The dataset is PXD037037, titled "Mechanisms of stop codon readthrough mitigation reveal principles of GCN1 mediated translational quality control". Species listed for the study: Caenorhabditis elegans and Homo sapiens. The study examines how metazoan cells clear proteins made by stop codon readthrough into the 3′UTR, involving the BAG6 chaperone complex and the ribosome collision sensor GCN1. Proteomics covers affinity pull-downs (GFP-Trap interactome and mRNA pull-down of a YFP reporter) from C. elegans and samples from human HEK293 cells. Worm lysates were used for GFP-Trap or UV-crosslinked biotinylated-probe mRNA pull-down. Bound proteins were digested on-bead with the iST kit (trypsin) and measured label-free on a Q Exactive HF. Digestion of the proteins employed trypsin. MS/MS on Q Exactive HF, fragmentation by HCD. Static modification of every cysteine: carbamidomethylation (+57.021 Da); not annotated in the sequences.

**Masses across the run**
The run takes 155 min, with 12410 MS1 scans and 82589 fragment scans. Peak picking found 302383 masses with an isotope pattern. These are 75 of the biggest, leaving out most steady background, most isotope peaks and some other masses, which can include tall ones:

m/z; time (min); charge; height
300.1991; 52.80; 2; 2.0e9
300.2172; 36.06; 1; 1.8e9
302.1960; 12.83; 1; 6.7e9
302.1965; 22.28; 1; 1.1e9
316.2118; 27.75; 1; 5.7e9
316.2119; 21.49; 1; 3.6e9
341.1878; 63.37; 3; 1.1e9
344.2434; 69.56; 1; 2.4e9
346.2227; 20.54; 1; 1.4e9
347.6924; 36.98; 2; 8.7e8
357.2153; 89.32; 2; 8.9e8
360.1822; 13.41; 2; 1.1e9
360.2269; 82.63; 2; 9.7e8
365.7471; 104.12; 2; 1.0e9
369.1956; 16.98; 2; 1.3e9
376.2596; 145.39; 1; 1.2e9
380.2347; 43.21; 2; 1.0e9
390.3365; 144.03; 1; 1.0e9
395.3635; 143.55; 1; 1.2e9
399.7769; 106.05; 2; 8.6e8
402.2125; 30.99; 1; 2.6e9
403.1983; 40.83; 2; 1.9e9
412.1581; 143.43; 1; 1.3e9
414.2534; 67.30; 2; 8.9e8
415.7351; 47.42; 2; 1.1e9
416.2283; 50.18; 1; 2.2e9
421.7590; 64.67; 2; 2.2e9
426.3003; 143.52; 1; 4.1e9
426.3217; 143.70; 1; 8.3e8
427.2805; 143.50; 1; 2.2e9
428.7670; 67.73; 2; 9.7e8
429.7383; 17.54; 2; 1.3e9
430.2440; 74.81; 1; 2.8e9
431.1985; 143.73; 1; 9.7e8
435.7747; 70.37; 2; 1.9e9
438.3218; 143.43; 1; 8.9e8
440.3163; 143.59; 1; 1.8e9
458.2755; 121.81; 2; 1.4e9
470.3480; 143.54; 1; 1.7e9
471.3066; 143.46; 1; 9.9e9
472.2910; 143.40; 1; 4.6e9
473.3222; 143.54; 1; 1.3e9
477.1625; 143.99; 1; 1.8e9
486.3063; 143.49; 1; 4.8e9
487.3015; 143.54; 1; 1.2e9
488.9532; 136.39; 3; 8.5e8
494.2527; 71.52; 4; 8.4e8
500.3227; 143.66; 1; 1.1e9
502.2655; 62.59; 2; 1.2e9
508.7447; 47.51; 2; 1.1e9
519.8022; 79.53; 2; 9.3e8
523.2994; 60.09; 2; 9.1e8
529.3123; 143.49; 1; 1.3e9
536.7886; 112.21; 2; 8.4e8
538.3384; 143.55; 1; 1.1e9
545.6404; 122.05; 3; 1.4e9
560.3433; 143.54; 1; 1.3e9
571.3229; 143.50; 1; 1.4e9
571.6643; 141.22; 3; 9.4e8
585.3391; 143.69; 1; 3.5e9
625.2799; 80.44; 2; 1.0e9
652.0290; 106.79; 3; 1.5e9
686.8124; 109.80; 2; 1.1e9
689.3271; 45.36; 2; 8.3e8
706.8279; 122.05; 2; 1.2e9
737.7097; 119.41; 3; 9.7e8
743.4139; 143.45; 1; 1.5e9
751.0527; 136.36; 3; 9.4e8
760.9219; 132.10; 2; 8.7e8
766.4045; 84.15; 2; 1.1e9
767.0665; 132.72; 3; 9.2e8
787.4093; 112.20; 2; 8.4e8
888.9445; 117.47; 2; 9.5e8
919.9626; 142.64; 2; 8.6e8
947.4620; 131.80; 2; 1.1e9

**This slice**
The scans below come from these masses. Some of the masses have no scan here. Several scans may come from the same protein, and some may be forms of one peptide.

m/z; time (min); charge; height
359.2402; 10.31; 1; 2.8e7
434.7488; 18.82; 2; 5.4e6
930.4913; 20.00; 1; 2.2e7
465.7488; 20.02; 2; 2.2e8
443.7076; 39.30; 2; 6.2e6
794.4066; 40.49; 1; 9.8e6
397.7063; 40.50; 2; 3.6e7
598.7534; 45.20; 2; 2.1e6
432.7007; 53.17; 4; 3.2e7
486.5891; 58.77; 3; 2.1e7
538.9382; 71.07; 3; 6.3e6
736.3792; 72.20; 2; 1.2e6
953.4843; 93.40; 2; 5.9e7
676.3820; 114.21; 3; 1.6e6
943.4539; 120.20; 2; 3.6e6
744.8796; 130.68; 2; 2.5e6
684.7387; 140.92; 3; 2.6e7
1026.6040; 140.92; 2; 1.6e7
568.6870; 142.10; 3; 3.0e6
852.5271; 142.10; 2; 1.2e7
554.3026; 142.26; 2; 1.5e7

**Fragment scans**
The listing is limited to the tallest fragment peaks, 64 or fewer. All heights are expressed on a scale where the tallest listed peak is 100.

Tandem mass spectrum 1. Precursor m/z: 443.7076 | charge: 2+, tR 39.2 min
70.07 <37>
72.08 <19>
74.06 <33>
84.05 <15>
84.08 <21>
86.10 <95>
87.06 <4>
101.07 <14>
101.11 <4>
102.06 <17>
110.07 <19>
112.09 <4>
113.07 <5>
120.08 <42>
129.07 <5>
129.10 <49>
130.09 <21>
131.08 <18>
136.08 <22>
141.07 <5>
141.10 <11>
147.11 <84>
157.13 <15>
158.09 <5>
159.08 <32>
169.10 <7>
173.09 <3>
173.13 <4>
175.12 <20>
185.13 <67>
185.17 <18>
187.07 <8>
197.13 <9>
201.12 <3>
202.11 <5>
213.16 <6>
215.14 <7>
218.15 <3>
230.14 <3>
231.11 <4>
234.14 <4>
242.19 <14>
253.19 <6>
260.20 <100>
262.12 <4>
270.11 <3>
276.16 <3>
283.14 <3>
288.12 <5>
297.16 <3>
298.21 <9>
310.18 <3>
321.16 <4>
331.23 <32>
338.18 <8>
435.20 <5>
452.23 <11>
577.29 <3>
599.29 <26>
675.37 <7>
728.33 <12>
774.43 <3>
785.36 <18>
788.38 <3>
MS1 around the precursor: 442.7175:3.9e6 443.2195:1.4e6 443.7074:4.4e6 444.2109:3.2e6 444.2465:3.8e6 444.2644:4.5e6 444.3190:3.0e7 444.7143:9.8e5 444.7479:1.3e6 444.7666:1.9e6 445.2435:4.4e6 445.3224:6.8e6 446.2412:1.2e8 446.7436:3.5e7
Marked peaks: y1 +R = 175.12 | y2 +Y = 338.18 | y3 +N = 452.23 | y4 +F = 599.29 | y5 +E = 728.33 | y6 +G = 785.36 | b2 +TG = 159.08 | b3 +E = 288.12 | y1-17 = 158.09 | y2-17 = 321.16 | b2-18 = 141.07 | b3-18 = 270.11 | a1 = 74.06 | a2 = 131.08 | precursor-17(2+) = 435.20 | immonium E-18 = 84.05 | immonium N = 87.06 | immonium E = 102.06 | immonium R-17 = 112.09 | immonium F = 120.08 | immonium Y = 136.08
Putative peptide: TGEFNYR (99%)
From: Dystroglycan 1 (dgn-1, Q22629)

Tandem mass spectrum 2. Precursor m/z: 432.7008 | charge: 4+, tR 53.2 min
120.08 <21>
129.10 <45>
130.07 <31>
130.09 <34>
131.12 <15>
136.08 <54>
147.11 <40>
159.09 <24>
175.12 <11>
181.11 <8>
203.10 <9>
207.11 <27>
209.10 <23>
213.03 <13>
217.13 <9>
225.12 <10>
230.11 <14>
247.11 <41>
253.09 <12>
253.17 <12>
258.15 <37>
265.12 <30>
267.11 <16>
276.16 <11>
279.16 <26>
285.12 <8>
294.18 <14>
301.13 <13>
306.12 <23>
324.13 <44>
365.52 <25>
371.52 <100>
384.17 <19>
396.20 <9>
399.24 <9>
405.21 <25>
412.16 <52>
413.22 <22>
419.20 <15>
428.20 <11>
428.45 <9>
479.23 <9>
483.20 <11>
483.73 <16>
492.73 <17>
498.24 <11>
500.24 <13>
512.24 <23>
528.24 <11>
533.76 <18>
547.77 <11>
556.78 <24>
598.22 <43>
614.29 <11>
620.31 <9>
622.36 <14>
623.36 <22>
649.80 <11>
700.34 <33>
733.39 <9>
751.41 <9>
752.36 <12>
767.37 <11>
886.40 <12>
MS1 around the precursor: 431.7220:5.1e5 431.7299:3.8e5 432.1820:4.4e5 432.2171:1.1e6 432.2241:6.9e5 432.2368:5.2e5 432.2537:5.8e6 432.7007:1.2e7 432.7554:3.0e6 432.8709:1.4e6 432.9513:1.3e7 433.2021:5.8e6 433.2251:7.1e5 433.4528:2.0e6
Marked peaks: y1 +K = 147.11 | y2 +E = 276.16 | y3 +H = 413.22 | y3(2+) = 207.11 | y4 +D = 528.24 | y7(2+) +REW = 500.24 | y8(2+) +I = 556.78 | y8(3+) = 371.52 | y9(2+) +D = 614.29 | y10(2+) +A = 649.80 | y11(3+) +H = 479.23 | y1-18 = 129.10 | y1-17 = 130.09 | y2-18 = 258.15 | y2-17(2+) = 130.07 | y8-18(2+) = 547.77 | b3-18 = 412.16 | b4-18 = 483.20 | b5-18 = 598.22 | a2 = 265.12 | precursor-18(4+) = 428.20 | precursor-17(4+) = 428.45 | int. HA-28 = 181.11 | int. HA = 209.10 | int. DH = 253.09 | int. HE = 267.11 | int. YH = 301.13 | int. HAD = 324.13 | int. IRE = 399.24 | immonium Y = 136.08 | immonium W = 159.09
Putative peptide: EYHADIREWDHEK (99%)
From: ATP synthase F(0) complex subunit e, mitochondrial (CELE_R04F11.2, Q21732)

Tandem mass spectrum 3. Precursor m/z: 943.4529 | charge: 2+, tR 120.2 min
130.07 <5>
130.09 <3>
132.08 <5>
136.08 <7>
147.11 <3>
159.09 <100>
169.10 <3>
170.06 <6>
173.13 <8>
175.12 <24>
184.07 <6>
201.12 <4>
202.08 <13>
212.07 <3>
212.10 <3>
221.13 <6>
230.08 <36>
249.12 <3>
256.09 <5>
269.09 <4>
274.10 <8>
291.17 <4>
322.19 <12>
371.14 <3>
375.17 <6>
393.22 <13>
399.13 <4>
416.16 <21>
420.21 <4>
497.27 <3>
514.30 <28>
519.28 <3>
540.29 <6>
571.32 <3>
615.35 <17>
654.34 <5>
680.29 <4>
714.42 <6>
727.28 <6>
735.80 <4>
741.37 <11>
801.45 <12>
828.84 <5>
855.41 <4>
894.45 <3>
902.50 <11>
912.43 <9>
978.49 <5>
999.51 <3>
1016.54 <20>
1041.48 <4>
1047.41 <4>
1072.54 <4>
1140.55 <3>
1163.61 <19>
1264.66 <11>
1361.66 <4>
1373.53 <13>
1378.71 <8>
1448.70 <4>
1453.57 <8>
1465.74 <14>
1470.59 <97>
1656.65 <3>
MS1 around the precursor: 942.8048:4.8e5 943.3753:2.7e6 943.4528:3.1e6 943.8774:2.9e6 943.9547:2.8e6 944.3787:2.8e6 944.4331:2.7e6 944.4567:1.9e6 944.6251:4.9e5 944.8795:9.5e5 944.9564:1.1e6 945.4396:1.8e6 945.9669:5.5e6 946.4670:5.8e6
Marked peaks: y1 +R = 175.12 | y4 +PLE = 514.30 | y5 +T = 615.35 | y6 +V = 714.42 | y7 +S = 801.45 | y8 +T = 902.50 | y9 +N = 1016.54 | y10 +F = 1163.61 | y11 +T = 1264.66 | y12 +N = 1378.71 | y13 +S = 1465.74 | b3 +GDT = 274.10 | y4-17 = 497.27 | y9-17 = 999.51 | y12-17 = 1361.66 | y13-17 = 1448.70 | b3-18 = 256.09
Putative peptide: GDTFSNTFNTSVTPLER (99%)
From: DNA polymerase (pola-1, C7IVS4)

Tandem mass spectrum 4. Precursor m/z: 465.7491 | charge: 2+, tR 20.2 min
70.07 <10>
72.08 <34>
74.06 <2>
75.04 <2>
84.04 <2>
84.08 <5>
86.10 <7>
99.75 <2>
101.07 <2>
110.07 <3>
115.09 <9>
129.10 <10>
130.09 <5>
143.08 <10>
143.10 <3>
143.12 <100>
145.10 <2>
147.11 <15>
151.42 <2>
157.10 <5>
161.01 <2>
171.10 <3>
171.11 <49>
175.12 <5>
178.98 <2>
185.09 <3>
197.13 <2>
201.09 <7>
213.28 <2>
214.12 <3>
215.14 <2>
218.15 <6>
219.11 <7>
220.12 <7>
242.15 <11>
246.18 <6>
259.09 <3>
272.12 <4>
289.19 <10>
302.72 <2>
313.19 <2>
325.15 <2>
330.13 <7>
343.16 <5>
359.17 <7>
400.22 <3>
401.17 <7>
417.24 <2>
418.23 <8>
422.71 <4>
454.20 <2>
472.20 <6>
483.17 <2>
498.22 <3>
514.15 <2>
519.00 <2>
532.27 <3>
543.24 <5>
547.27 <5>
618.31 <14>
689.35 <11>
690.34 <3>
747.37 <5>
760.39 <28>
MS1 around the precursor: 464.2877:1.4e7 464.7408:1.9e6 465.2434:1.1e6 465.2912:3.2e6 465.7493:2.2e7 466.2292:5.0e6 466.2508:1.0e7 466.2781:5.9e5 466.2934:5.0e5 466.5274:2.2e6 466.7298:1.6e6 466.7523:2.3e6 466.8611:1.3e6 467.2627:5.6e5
Marked peaks: y1 +K = 147.11 | y2 +A = 218.15 | y3 +A = 289.19 | y4 +E = 418.23 | y5 +E = 547.27 | y6 +A = 618.31 | y7 +A = 689.35 | y8 +A = 760.39 | b2 +AV = 171.11 | b3 +A = 242.15 | b4 +A = 313.19 | y1-18 = 129.10 | y1-17 = 130.09 | y4-18 = 400.22 | a2 = 143.12 | int. AA-28 = 115.09 | int. AA = 143.08 | int. AE = 201.09 | int. AAA = 214.12 | int. EE = 259.09 | int. AAE = 272.12 | int. AEE = 330.13 | int. AAAE = 343.16 | int. AAEE = 401.17 | immonium V = 72.08 | immonium E-18 = 84.04 | immonium K-17 = 84.08
Putative peptide: AVAAAEEAAK (99%)
From: ATP synthase F(0) complex subunit e, mitochondrial (CELE_R04F11.2, Q21732)

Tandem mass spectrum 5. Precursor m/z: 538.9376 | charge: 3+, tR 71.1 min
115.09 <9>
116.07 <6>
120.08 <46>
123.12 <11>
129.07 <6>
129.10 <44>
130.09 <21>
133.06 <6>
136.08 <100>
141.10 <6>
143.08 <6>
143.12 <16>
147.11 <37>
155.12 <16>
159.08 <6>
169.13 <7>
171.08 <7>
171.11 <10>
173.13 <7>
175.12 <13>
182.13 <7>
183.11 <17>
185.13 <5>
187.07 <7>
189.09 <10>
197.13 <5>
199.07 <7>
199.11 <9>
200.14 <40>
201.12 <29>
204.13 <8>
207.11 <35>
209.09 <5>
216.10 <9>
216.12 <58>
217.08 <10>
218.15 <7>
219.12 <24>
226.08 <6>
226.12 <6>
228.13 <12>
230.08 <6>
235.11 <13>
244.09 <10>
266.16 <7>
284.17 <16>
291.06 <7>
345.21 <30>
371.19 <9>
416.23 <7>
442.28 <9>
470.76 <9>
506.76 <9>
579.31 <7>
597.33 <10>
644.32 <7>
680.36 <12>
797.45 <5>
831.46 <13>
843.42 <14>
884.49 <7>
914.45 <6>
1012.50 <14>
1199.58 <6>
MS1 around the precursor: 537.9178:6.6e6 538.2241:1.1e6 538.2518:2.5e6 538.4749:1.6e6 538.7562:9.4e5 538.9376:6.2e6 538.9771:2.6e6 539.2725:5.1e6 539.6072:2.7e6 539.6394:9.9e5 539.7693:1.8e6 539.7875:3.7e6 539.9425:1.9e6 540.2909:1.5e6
Marked peaks: y1 +K = 147.11 | y2 +H = 284.17 | y5 +AEL = 597.33 | y7 +SL = 797.45 | y8 +S = 884.49 | y11 +GEE = 1199.58 | b2 +NL = 228.13 | y1-18 = 129.10 | y1-17 = 130.09 | y2-18 = 266.16 | a2 = 200.14
Putative peptide: NLSTGEESSLAELHK (99%)
From: DNA polymerase (pola-1, C7IVS4)

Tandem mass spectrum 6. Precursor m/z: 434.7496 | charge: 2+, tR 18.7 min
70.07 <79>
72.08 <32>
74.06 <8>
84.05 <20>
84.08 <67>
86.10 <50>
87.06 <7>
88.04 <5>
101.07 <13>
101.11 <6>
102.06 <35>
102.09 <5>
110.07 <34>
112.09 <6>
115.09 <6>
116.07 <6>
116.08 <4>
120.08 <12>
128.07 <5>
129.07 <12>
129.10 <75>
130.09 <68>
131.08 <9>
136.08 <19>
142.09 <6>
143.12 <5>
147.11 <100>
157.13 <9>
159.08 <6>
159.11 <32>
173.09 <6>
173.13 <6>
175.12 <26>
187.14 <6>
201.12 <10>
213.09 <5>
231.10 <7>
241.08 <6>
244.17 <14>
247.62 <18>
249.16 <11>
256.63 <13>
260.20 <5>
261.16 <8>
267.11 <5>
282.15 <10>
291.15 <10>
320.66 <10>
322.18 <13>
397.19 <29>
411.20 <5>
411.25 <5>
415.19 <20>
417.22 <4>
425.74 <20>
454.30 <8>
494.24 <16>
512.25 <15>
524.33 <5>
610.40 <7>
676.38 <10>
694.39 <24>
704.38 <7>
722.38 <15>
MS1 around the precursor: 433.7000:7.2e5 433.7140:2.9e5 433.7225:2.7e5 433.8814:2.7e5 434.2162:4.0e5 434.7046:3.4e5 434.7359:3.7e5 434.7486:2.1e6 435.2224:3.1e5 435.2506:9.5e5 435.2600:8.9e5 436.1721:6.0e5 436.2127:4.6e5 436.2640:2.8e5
Marked peaks: y1 +K = 147.11 | y2 +L = 260.20 | y4 +PP = 454.30 | y5 +R = 610.40 | b3 +EER = 415.19 | b4 +P = 512.25 | b4(2+) = 256.63 | b6 +PL = 722.38 | y1-18 = 129.10 | y1-17 = 130.09 | b2-18 = 241.08 | b3-18 = 397.19 | b4-18 = 494.24 | b4-18(2+) = 247.62 | b6-18 = 704.38 | a1 = 102.06 | a2 = 231.10 | a6 = 694.39 | precursor-18(2+) = 425.74 | immonium P = 70.07 | immonium E-18 = 84.05 | immonium K-17 = 84.08 | immonium L/I = 86.10 | immonium K = 101.11 | immonium R-17 = 112.09
Putative peptide: EERPPLK (95%)
From: Dystroglycan 1 (dgn-1, Q22629)

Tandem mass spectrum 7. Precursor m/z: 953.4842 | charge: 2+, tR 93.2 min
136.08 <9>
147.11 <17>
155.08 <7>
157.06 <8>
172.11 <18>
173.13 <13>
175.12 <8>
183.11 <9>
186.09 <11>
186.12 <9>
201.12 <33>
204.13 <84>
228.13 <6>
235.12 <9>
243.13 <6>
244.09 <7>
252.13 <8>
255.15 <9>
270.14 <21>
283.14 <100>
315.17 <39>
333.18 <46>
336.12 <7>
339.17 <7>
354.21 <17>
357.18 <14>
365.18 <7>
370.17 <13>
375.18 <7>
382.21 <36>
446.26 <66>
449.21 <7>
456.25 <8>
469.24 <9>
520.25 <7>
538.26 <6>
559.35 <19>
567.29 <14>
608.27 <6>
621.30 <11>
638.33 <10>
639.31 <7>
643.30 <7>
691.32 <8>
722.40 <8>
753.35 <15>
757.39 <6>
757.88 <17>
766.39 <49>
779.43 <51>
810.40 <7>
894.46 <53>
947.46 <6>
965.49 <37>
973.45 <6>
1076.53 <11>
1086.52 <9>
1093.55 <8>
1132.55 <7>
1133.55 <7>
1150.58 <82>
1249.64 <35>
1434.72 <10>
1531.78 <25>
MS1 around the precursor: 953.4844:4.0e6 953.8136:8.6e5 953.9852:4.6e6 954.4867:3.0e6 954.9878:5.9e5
Marked peaks: no ion series assigned
Putative peptide: unknown

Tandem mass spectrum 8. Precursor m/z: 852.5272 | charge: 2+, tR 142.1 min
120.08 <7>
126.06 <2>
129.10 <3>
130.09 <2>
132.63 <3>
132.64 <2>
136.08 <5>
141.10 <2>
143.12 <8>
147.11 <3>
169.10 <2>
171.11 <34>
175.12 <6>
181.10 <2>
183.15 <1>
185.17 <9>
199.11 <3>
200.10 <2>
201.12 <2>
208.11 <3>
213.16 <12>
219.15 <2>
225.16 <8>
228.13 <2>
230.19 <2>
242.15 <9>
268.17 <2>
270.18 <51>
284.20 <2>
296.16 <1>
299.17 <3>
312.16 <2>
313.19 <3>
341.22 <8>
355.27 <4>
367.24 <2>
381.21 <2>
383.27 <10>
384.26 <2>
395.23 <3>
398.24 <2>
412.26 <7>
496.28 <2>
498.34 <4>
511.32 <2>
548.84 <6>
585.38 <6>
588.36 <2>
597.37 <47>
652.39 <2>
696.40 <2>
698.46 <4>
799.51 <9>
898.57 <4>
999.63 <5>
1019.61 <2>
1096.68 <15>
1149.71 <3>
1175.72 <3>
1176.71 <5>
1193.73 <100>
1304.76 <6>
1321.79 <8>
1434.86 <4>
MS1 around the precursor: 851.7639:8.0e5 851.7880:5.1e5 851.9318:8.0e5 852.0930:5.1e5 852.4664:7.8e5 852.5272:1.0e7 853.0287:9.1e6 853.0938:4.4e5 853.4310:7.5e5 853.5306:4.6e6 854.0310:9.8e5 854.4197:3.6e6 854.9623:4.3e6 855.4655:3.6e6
Marked peaks: y1 +R = 175.12 | y4 +PLI = 498.34 | y5 +S = 585.38 | y6 +I = 698.46 | y7 +T = 799.51 | y8 +V = 898.57 | y9 +T = 999.63 | y10 +P = 1096.68 | y10(2+) = 548.84 | y11 +P = 1193.73 | y11(2+) = 597.37 | y12 +Q = 1321.79 | y13 +L = 1434.86 | b2 +AV = 171.11 | b3 +V = 270.18 | b4 +L = 383.27 | b5 +Q = 511.32 | y3-17 = 384.26 | y11-18 = 1175.72 | y11-17 = 1176.71 | y11-18(2+) = 588.36 | y12-17 = 1304.76 | y12-18(2+) = 652.39 | a2 = 143.12 | a4 = 355.27 | int. PT-18 = 181.10 | int. VL-28 = 185.17 | int. PT = 199.11 | int. TV = 201.12 | int. VL = 213.16 | int. LQ = 242.15 | int. PPT = 296.16 | int. VLQ = 341.22 | int. PPTVT = 496.28
Putative peptide: AVVLQPPTVTISPLIR (99%)
From: ATP synthase F(0) complex subunit e, mitochondrial (CELE_R04F11.2, Q21732)

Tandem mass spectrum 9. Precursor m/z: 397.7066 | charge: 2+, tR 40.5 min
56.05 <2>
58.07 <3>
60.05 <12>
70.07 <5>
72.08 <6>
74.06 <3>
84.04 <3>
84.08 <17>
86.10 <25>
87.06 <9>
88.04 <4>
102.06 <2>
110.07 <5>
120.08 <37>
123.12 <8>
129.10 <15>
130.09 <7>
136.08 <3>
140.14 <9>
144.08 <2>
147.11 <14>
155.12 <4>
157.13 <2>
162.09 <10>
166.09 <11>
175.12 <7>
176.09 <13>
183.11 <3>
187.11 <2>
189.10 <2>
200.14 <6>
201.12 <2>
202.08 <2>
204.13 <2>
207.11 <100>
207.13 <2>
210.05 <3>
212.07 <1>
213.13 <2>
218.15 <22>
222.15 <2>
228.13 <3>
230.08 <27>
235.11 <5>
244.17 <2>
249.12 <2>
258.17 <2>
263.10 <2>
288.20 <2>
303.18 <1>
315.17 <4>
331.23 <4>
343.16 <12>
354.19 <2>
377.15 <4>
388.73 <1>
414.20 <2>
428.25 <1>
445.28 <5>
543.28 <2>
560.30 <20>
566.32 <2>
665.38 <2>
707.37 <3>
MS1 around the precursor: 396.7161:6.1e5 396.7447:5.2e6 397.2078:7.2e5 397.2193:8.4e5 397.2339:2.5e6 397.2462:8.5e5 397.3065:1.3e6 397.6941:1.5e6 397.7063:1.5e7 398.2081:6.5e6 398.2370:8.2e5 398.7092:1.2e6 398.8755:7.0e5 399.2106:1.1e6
Marked peaks: y1 +K = 147.11 | y2 +A = 218.15 | y3 +I = 331.23 | y4 +N = 445.28 | y5 +D = 560.30 | y6 +F = 707.37 | y6(2+) = 354.19 | b2 +SF = 235.11 | y1-18 = 129.10 | y1-17 = 130.09 | y2-18 = 200.14 | y2-17 = 201.12 | y4-17 = 428.25 | y5-17 = 543.28 | a1 = 60.05 | a2 = 207.11 | int. DN-28 = 202.08 | int. NI = 228.13 | int. DN = 230.08 | int. FD = 263.10 | int. DNI = 343.16 | int. FDN = 377.15 | int. DNIA = 414.20 | immonium K-17 = 84.08 | immonium L/I = 86.10 | immonium N = 87.06 | immonium D = 88.04 | immonium F = 120.08
Putative peptide: SFDNIAK (99%)
From: Ras-related protein Rab-10 (rab-10, Q94148)

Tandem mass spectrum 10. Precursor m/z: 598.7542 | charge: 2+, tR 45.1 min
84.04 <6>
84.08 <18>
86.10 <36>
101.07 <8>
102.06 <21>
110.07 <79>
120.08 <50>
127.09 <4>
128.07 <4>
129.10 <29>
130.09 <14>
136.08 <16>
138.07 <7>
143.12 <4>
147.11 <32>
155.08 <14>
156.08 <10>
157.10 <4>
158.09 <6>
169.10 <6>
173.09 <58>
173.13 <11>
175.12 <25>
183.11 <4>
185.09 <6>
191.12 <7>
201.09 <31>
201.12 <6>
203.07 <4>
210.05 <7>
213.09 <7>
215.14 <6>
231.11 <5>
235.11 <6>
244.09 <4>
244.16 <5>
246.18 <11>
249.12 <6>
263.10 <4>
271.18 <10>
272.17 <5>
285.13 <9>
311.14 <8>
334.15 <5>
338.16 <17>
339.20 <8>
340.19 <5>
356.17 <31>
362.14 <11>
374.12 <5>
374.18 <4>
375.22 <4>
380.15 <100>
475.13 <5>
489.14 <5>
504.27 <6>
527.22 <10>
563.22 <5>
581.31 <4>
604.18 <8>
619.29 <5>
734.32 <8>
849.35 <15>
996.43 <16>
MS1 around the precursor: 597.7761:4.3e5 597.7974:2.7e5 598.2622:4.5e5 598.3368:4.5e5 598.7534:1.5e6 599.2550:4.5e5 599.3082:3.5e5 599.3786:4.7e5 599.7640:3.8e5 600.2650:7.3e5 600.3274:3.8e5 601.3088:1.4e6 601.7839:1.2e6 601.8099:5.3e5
Marked peaks: y1 +K = 147.11 | y2 +V = 246.18 | y3 +E = 375.22 | y4 +E = 504.27 | y5 +D = 619.29 | y6 +D = 734.32 | y7 +D = 849.35 | y8 +F = 996.43 | b2 +AE = 201.09 | y1-18 = 129.10 | y1-17 = 130.09 | a2 = 173.09 | int. DEE = 374.12 | int. DDDE = 475.13 | int. DDEE = 489.14 | immonium E-18 = 84.04 | immonium K-17 = 84.08 | immonium E = 102.06 | immonium F = 120.08
Putative peptide: AEFDDDEEVK (99%)
From: DNA polymerase (pola-1, C7IVS4)

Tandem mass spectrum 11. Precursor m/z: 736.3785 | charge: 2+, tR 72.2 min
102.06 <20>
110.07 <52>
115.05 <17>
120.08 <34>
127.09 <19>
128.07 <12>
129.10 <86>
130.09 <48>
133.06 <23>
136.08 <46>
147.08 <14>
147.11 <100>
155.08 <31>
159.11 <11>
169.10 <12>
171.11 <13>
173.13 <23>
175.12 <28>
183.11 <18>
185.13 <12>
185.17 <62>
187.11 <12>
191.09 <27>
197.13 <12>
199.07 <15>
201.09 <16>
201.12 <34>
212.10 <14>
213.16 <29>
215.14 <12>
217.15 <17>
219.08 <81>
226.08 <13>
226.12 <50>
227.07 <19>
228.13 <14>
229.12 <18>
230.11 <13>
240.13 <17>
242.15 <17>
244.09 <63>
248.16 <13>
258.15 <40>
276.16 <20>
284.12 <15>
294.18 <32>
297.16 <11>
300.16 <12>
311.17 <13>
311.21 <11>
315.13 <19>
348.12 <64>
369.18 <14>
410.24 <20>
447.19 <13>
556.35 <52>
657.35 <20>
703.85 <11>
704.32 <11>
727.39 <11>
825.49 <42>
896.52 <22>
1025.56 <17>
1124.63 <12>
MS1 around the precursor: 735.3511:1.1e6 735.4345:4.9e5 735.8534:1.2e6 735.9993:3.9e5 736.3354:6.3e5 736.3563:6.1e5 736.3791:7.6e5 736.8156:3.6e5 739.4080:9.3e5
Marked peaks: y1 +K = 147.11 | y8 = 825.49 | y9 +A = 896.52 | y10 +E = 1025.56 | y11 +V = 1124.63 | b2 +M[+15.9949]A = 219.08 | b3 +E = 348.12 | b4 +V = 447.19 | y1-18 = 129.10 | y1-17 = 130.09 | y2-17 = 258.15 | b2-64 = 155.08 | b3-64 = 284.12 | a2 = 191.09 | int. APA = 240.13 | int. AEV = 300.16 | int. PAIQ = 410.24 | immonium E = 102.06
Putative peptide: M[+15.9949]AEVEAPTAPAIQK (99%)
From: DNA polymerase (pola-1, C7IVS4)

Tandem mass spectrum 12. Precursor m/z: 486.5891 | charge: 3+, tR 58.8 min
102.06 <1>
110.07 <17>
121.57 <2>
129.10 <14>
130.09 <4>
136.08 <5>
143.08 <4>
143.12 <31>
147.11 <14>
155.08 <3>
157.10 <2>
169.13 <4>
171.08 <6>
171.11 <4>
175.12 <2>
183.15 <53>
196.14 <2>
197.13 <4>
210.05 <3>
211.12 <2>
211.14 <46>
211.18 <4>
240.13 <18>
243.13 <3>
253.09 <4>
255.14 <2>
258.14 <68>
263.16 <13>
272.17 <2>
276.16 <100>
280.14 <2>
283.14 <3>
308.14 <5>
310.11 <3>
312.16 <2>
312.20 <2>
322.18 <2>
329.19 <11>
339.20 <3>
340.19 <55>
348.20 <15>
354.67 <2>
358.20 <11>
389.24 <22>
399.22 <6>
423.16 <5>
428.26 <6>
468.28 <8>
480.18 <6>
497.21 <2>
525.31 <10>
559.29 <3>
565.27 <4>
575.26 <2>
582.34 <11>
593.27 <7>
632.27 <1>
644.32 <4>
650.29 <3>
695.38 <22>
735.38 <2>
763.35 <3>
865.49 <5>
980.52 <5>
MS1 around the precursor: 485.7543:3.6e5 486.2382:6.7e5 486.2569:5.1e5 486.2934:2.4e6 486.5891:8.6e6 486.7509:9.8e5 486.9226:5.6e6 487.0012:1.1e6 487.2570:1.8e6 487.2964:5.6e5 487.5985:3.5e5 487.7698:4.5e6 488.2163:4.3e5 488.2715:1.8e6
Marked peaks: y1 +R = 175.12 | y2 +P = 272.17 | y3 +G = 329.19 | y4 +V = 428.26 | y5 +P = 525.31 | y5(2+) = 263.16 | y6 +G = 582.34 | y7 +P[+15.9949] = 695.38 | y7(2+) = 348.20 | y9 +GL = 865.49 | y10 +D = 980.52 | y11(2+) +H = 559.29 | y13(2+) +P[+15.9949]G = 644.32 | b2 +GL = 171.11 | b6 = 593.27 | b7 +G = 650.29 | y2-17 = 255.14 | y3-17 = 312.16 | b6-18 = 575.26 | b7-18 = 632.27 | a2 = 143.12 | a6 = 565.27 | int. P[+15.9949]GH = 308.14 | int. GHD = 310.11 | immonium H = 110.07
Putative peptide: GLP[+15.9949]GHDGLP[+15.9949]GPVGPR (75%); other (25%)
From: Collagen alpha-1(IV) chain (emb-9, P17139), if the peptide is right

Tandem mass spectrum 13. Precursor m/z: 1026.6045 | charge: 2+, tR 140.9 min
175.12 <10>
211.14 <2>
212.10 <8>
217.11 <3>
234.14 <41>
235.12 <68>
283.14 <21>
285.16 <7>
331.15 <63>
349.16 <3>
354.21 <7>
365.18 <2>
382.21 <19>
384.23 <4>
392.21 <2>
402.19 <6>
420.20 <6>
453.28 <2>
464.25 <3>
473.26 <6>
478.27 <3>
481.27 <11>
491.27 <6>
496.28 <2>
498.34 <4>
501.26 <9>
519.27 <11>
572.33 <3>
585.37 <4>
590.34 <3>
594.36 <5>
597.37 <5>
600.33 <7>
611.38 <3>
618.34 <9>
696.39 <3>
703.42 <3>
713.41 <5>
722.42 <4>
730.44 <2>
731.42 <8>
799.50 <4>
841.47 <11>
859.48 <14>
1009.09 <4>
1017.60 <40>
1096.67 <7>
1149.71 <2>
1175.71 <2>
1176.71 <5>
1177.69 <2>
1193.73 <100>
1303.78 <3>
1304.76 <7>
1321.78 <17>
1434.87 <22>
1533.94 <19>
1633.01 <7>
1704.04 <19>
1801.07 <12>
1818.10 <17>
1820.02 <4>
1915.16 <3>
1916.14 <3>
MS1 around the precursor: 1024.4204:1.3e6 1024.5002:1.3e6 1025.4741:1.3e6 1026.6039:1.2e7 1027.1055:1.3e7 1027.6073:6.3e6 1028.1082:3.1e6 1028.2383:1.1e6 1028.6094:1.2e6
Relative to scan 8, this peptide measures about 348.15 Da heavier. The peaks in common include that scan's y4, y5, y7, y10, y11, y11(2+), y12 and y13. Moved by the same mass: that scan's b2 to 519.27 (b5 here), b3 to 618.34 (b6 here), b4 to 731.42 (b7 here), b5 to 859.48 (b8 here).
Marked peaks: y1 +R = 175.12 | y4 +PLI = 498.34 | y5 +S = 585.37 | y7 +TI = 799.50 | y10 +PTV = 1096.67 | y11 +P = 1193.73 | y11(2+) = 597.37 | y12 +Q = 1321.78 | y13 +L = 1434.87 | y14 +V = 1533.94 | y15 +V = 1633.01 | y16 +A = 1704.04 | y17 +N = 1818.10 | y18 +P = 1915.16 | b2 +HP = 235.12 | b3 +N = 349.16 | b4 +A = 420.20 | b5 +V = 519.27 | b6 +V = 618.34 | b7 +L = 731.42 | b8 +Q = 859.48 | y11-18 = 1175.71 | y11-17 = 1176.71 | y12-18 = 1303.78 | y12-17 = 1304.76 | y17-17 = 1801.07 | b2-18 = 217.11 | b3-18 = 331.15 | b4-18 = 402.19 | b5-18 = 501.26 | b6-18 = 600.33 | b7-18 = 713.41 | b8-18 = 841.47 | a4 = 392.21 | a5 = 491.27 | a6 = 590.34 | a7 = 703.42 | precursor-18(2+) = 1017.60 | int. PL = 211.14 | int. PN = 212.10 | int. PNA = 283.14 | int. NAV = 285.16 | int. PNAV = 382.21 | int. NAVV = 384.23 | int. PPTVT = 496.28 | int. PNAVVL = 594.36
Putative peptide: HPNAVVLQPPTVTISPLIR (99%)
From: ATP synthase F(0) complex subunit e, mitochondrial (CELE_R04F11.2, Q21732)

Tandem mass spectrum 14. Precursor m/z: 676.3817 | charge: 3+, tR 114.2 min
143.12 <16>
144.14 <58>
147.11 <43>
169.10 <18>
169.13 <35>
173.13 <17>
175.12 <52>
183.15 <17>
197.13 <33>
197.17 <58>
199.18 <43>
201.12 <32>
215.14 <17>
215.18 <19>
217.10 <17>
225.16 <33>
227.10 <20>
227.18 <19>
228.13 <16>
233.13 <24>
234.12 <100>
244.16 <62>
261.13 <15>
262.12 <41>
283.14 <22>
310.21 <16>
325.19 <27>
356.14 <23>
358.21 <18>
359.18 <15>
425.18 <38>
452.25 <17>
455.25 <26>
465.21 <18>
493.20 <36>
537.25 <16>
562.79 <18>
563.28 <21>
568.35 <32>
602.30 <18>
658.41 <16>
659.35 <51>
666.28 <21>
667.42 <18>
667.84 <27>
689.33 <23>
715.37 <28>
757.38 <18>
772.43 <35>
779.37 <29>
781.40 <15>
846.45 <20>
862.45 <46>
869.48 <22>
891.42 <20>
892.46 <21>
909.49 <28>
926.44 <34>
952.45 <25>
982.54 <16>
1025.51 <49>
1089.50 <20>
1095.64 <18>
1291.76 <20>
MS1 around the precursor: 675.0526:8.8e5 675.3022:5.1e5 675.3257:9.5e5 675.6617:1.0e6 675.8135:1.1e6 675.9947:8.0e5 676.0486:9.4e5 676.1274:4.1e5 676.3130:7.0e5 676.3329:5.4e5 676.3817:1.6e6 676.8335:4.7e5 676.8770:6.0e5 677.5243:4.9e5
Marked peaks: no ion series assigned
Putative peptide: none found

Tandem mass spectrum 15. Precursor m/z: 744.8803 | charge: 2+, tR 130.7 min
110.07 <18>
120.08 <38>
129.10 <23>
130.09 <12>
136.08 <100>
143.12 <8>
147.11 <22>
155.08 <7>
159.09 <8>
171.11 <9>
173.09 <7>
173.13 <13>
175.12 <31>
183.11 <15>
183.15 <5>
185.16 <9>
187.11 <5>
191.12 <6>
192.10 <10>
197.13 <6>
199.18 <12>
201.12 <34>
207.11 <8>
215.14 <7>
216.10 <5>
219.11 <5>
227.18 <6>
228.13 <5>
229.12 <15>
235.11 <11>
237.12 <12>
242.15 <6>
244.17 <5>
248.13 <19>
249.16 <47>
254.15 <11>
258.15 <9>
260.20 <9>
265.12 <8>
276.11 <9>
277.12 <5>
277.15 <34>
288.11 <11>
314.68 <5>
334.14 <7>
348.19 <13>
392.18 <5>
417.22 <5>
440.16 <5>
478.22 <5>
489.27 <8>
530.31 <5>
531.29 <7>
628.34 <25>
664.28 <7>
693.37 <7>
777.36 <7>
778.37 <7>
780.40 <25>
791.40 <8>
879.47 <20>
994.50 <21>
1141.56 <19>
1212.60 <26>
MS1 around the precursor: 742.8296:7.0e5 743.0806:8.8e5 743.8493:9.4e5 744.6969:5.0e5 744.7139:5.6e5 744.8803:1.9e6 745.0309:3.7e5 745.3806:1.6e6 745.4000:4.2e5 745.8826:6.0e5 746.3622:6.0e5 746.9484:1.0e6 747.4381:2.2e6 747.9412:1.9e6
Marked peaks: y1 +R = 175.12 | y3 +QN = 417.22 | y4 +L = 530.31 | y5 +Y = 693.37 | y6 +S = 780.40 | y7 +V = 879.47 | y8 +D = 994.50 | y9 +F = 1141.56 | y10 +A = 1212.60 | b2 +IY = 277.15 | b3 +A = 348.19 | a2 = 249.16 | int. VS = 187.11 | int. AF-28 = 191.12 | int. YA-28 = 207.11 | int. AF = 219.11 | int. YA = 235.11 | int. LQ = 242.15 | int. AFD = 334.14 | immonium F = 120.08 | immonium Y = 136.08
Putative peptide: IYAFDVSYLQNR (99%)
From: EthanolaminePhosphoTransferase 1 homolog (ept-1, O44732)

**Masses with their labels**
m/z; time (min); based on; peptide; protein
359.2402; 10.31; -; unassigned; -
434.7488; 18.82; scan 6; EERPPLK; dgn-1
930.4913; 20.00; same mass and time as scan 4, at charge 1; AVAAAEEAAK; ATP synthase F(0) complex subunit e, mitochondrial (Q21732)
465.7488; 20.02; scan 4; AVAAAEEAAK; ATP synthase F(0) complex subunit e, mitochondrial (Q21732)
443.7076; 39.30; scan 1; TGEFNYR; dgn-1
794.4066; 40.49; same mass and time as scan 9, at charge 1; SFDNIAK; rab-10
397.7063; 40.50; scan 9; SFDNIAK; rab-10
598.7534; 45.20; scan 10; AEFDDDEEVK; pola-1
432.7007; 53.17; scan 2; EYHADIREWDHEK; ATP synthase F(0) complex subunit e, mitochondrial (Q21732)
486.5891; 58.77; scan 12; GLP[+15.9949]GHDGLP[+15.9949]GPVGPR (uncertain); emb-9, if the peptide is right
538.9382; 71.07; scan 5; NLSTGEESSLAELHK; pola-1
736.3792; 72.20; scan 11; M[+15.9949]AEVEAPTAPAIQK; pola-1
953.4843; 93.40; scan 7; unassigned; -
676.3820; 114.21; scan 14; unassigned; -
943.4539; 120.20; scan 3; GDTFSNTFNTSVTPLER; pola-1
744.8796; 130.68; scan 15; IYAFDVSYLQNR; ept-1
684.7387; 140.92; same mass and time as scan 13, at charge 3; HPNAVVLQPPTVTISPLIR; ATP synthase F(0) complex subunit e, mitochondrial (Q21732)
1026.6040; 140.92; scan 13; HPNAVVLQPPTVTISPLIR; ATP synthase F(0) complex subunit e, mitochondrial (Q21732)
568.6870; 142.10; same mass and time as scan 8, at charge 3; AVVLQPPTVTISPLIR; ATP synthase F(0) complex subunit e, mitochondrial (Q21732)
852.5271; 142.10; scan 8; AVVLQPPTVTISPLIR; ATP synthase F(0) complex subunit e, mitochondrial (Q21732)
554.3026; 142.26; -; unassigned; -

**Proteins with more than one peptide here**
- Scans 1 and 6: 2 peptides of Dystroglycan 1 (dgn-1, Q22629). These scans cover residues 306-312 and 538-544 of its 584 residues.
- Scans 2, 4, 8 and 13: 4 peptides of ATP synthase F(0) complex subunit e, mitochondrial (CELE_R04F11.2, Q21732). These scans cover residues 7-25 and 48-70 of its 107 residues.
- Scans 3, 5, 10 and 11: 4 peptides of DNA polymerase (pola-1, C7IVS4). These scans cover residues 146-155, 249-262, 379-393 and 451-467 of its 1456 residues.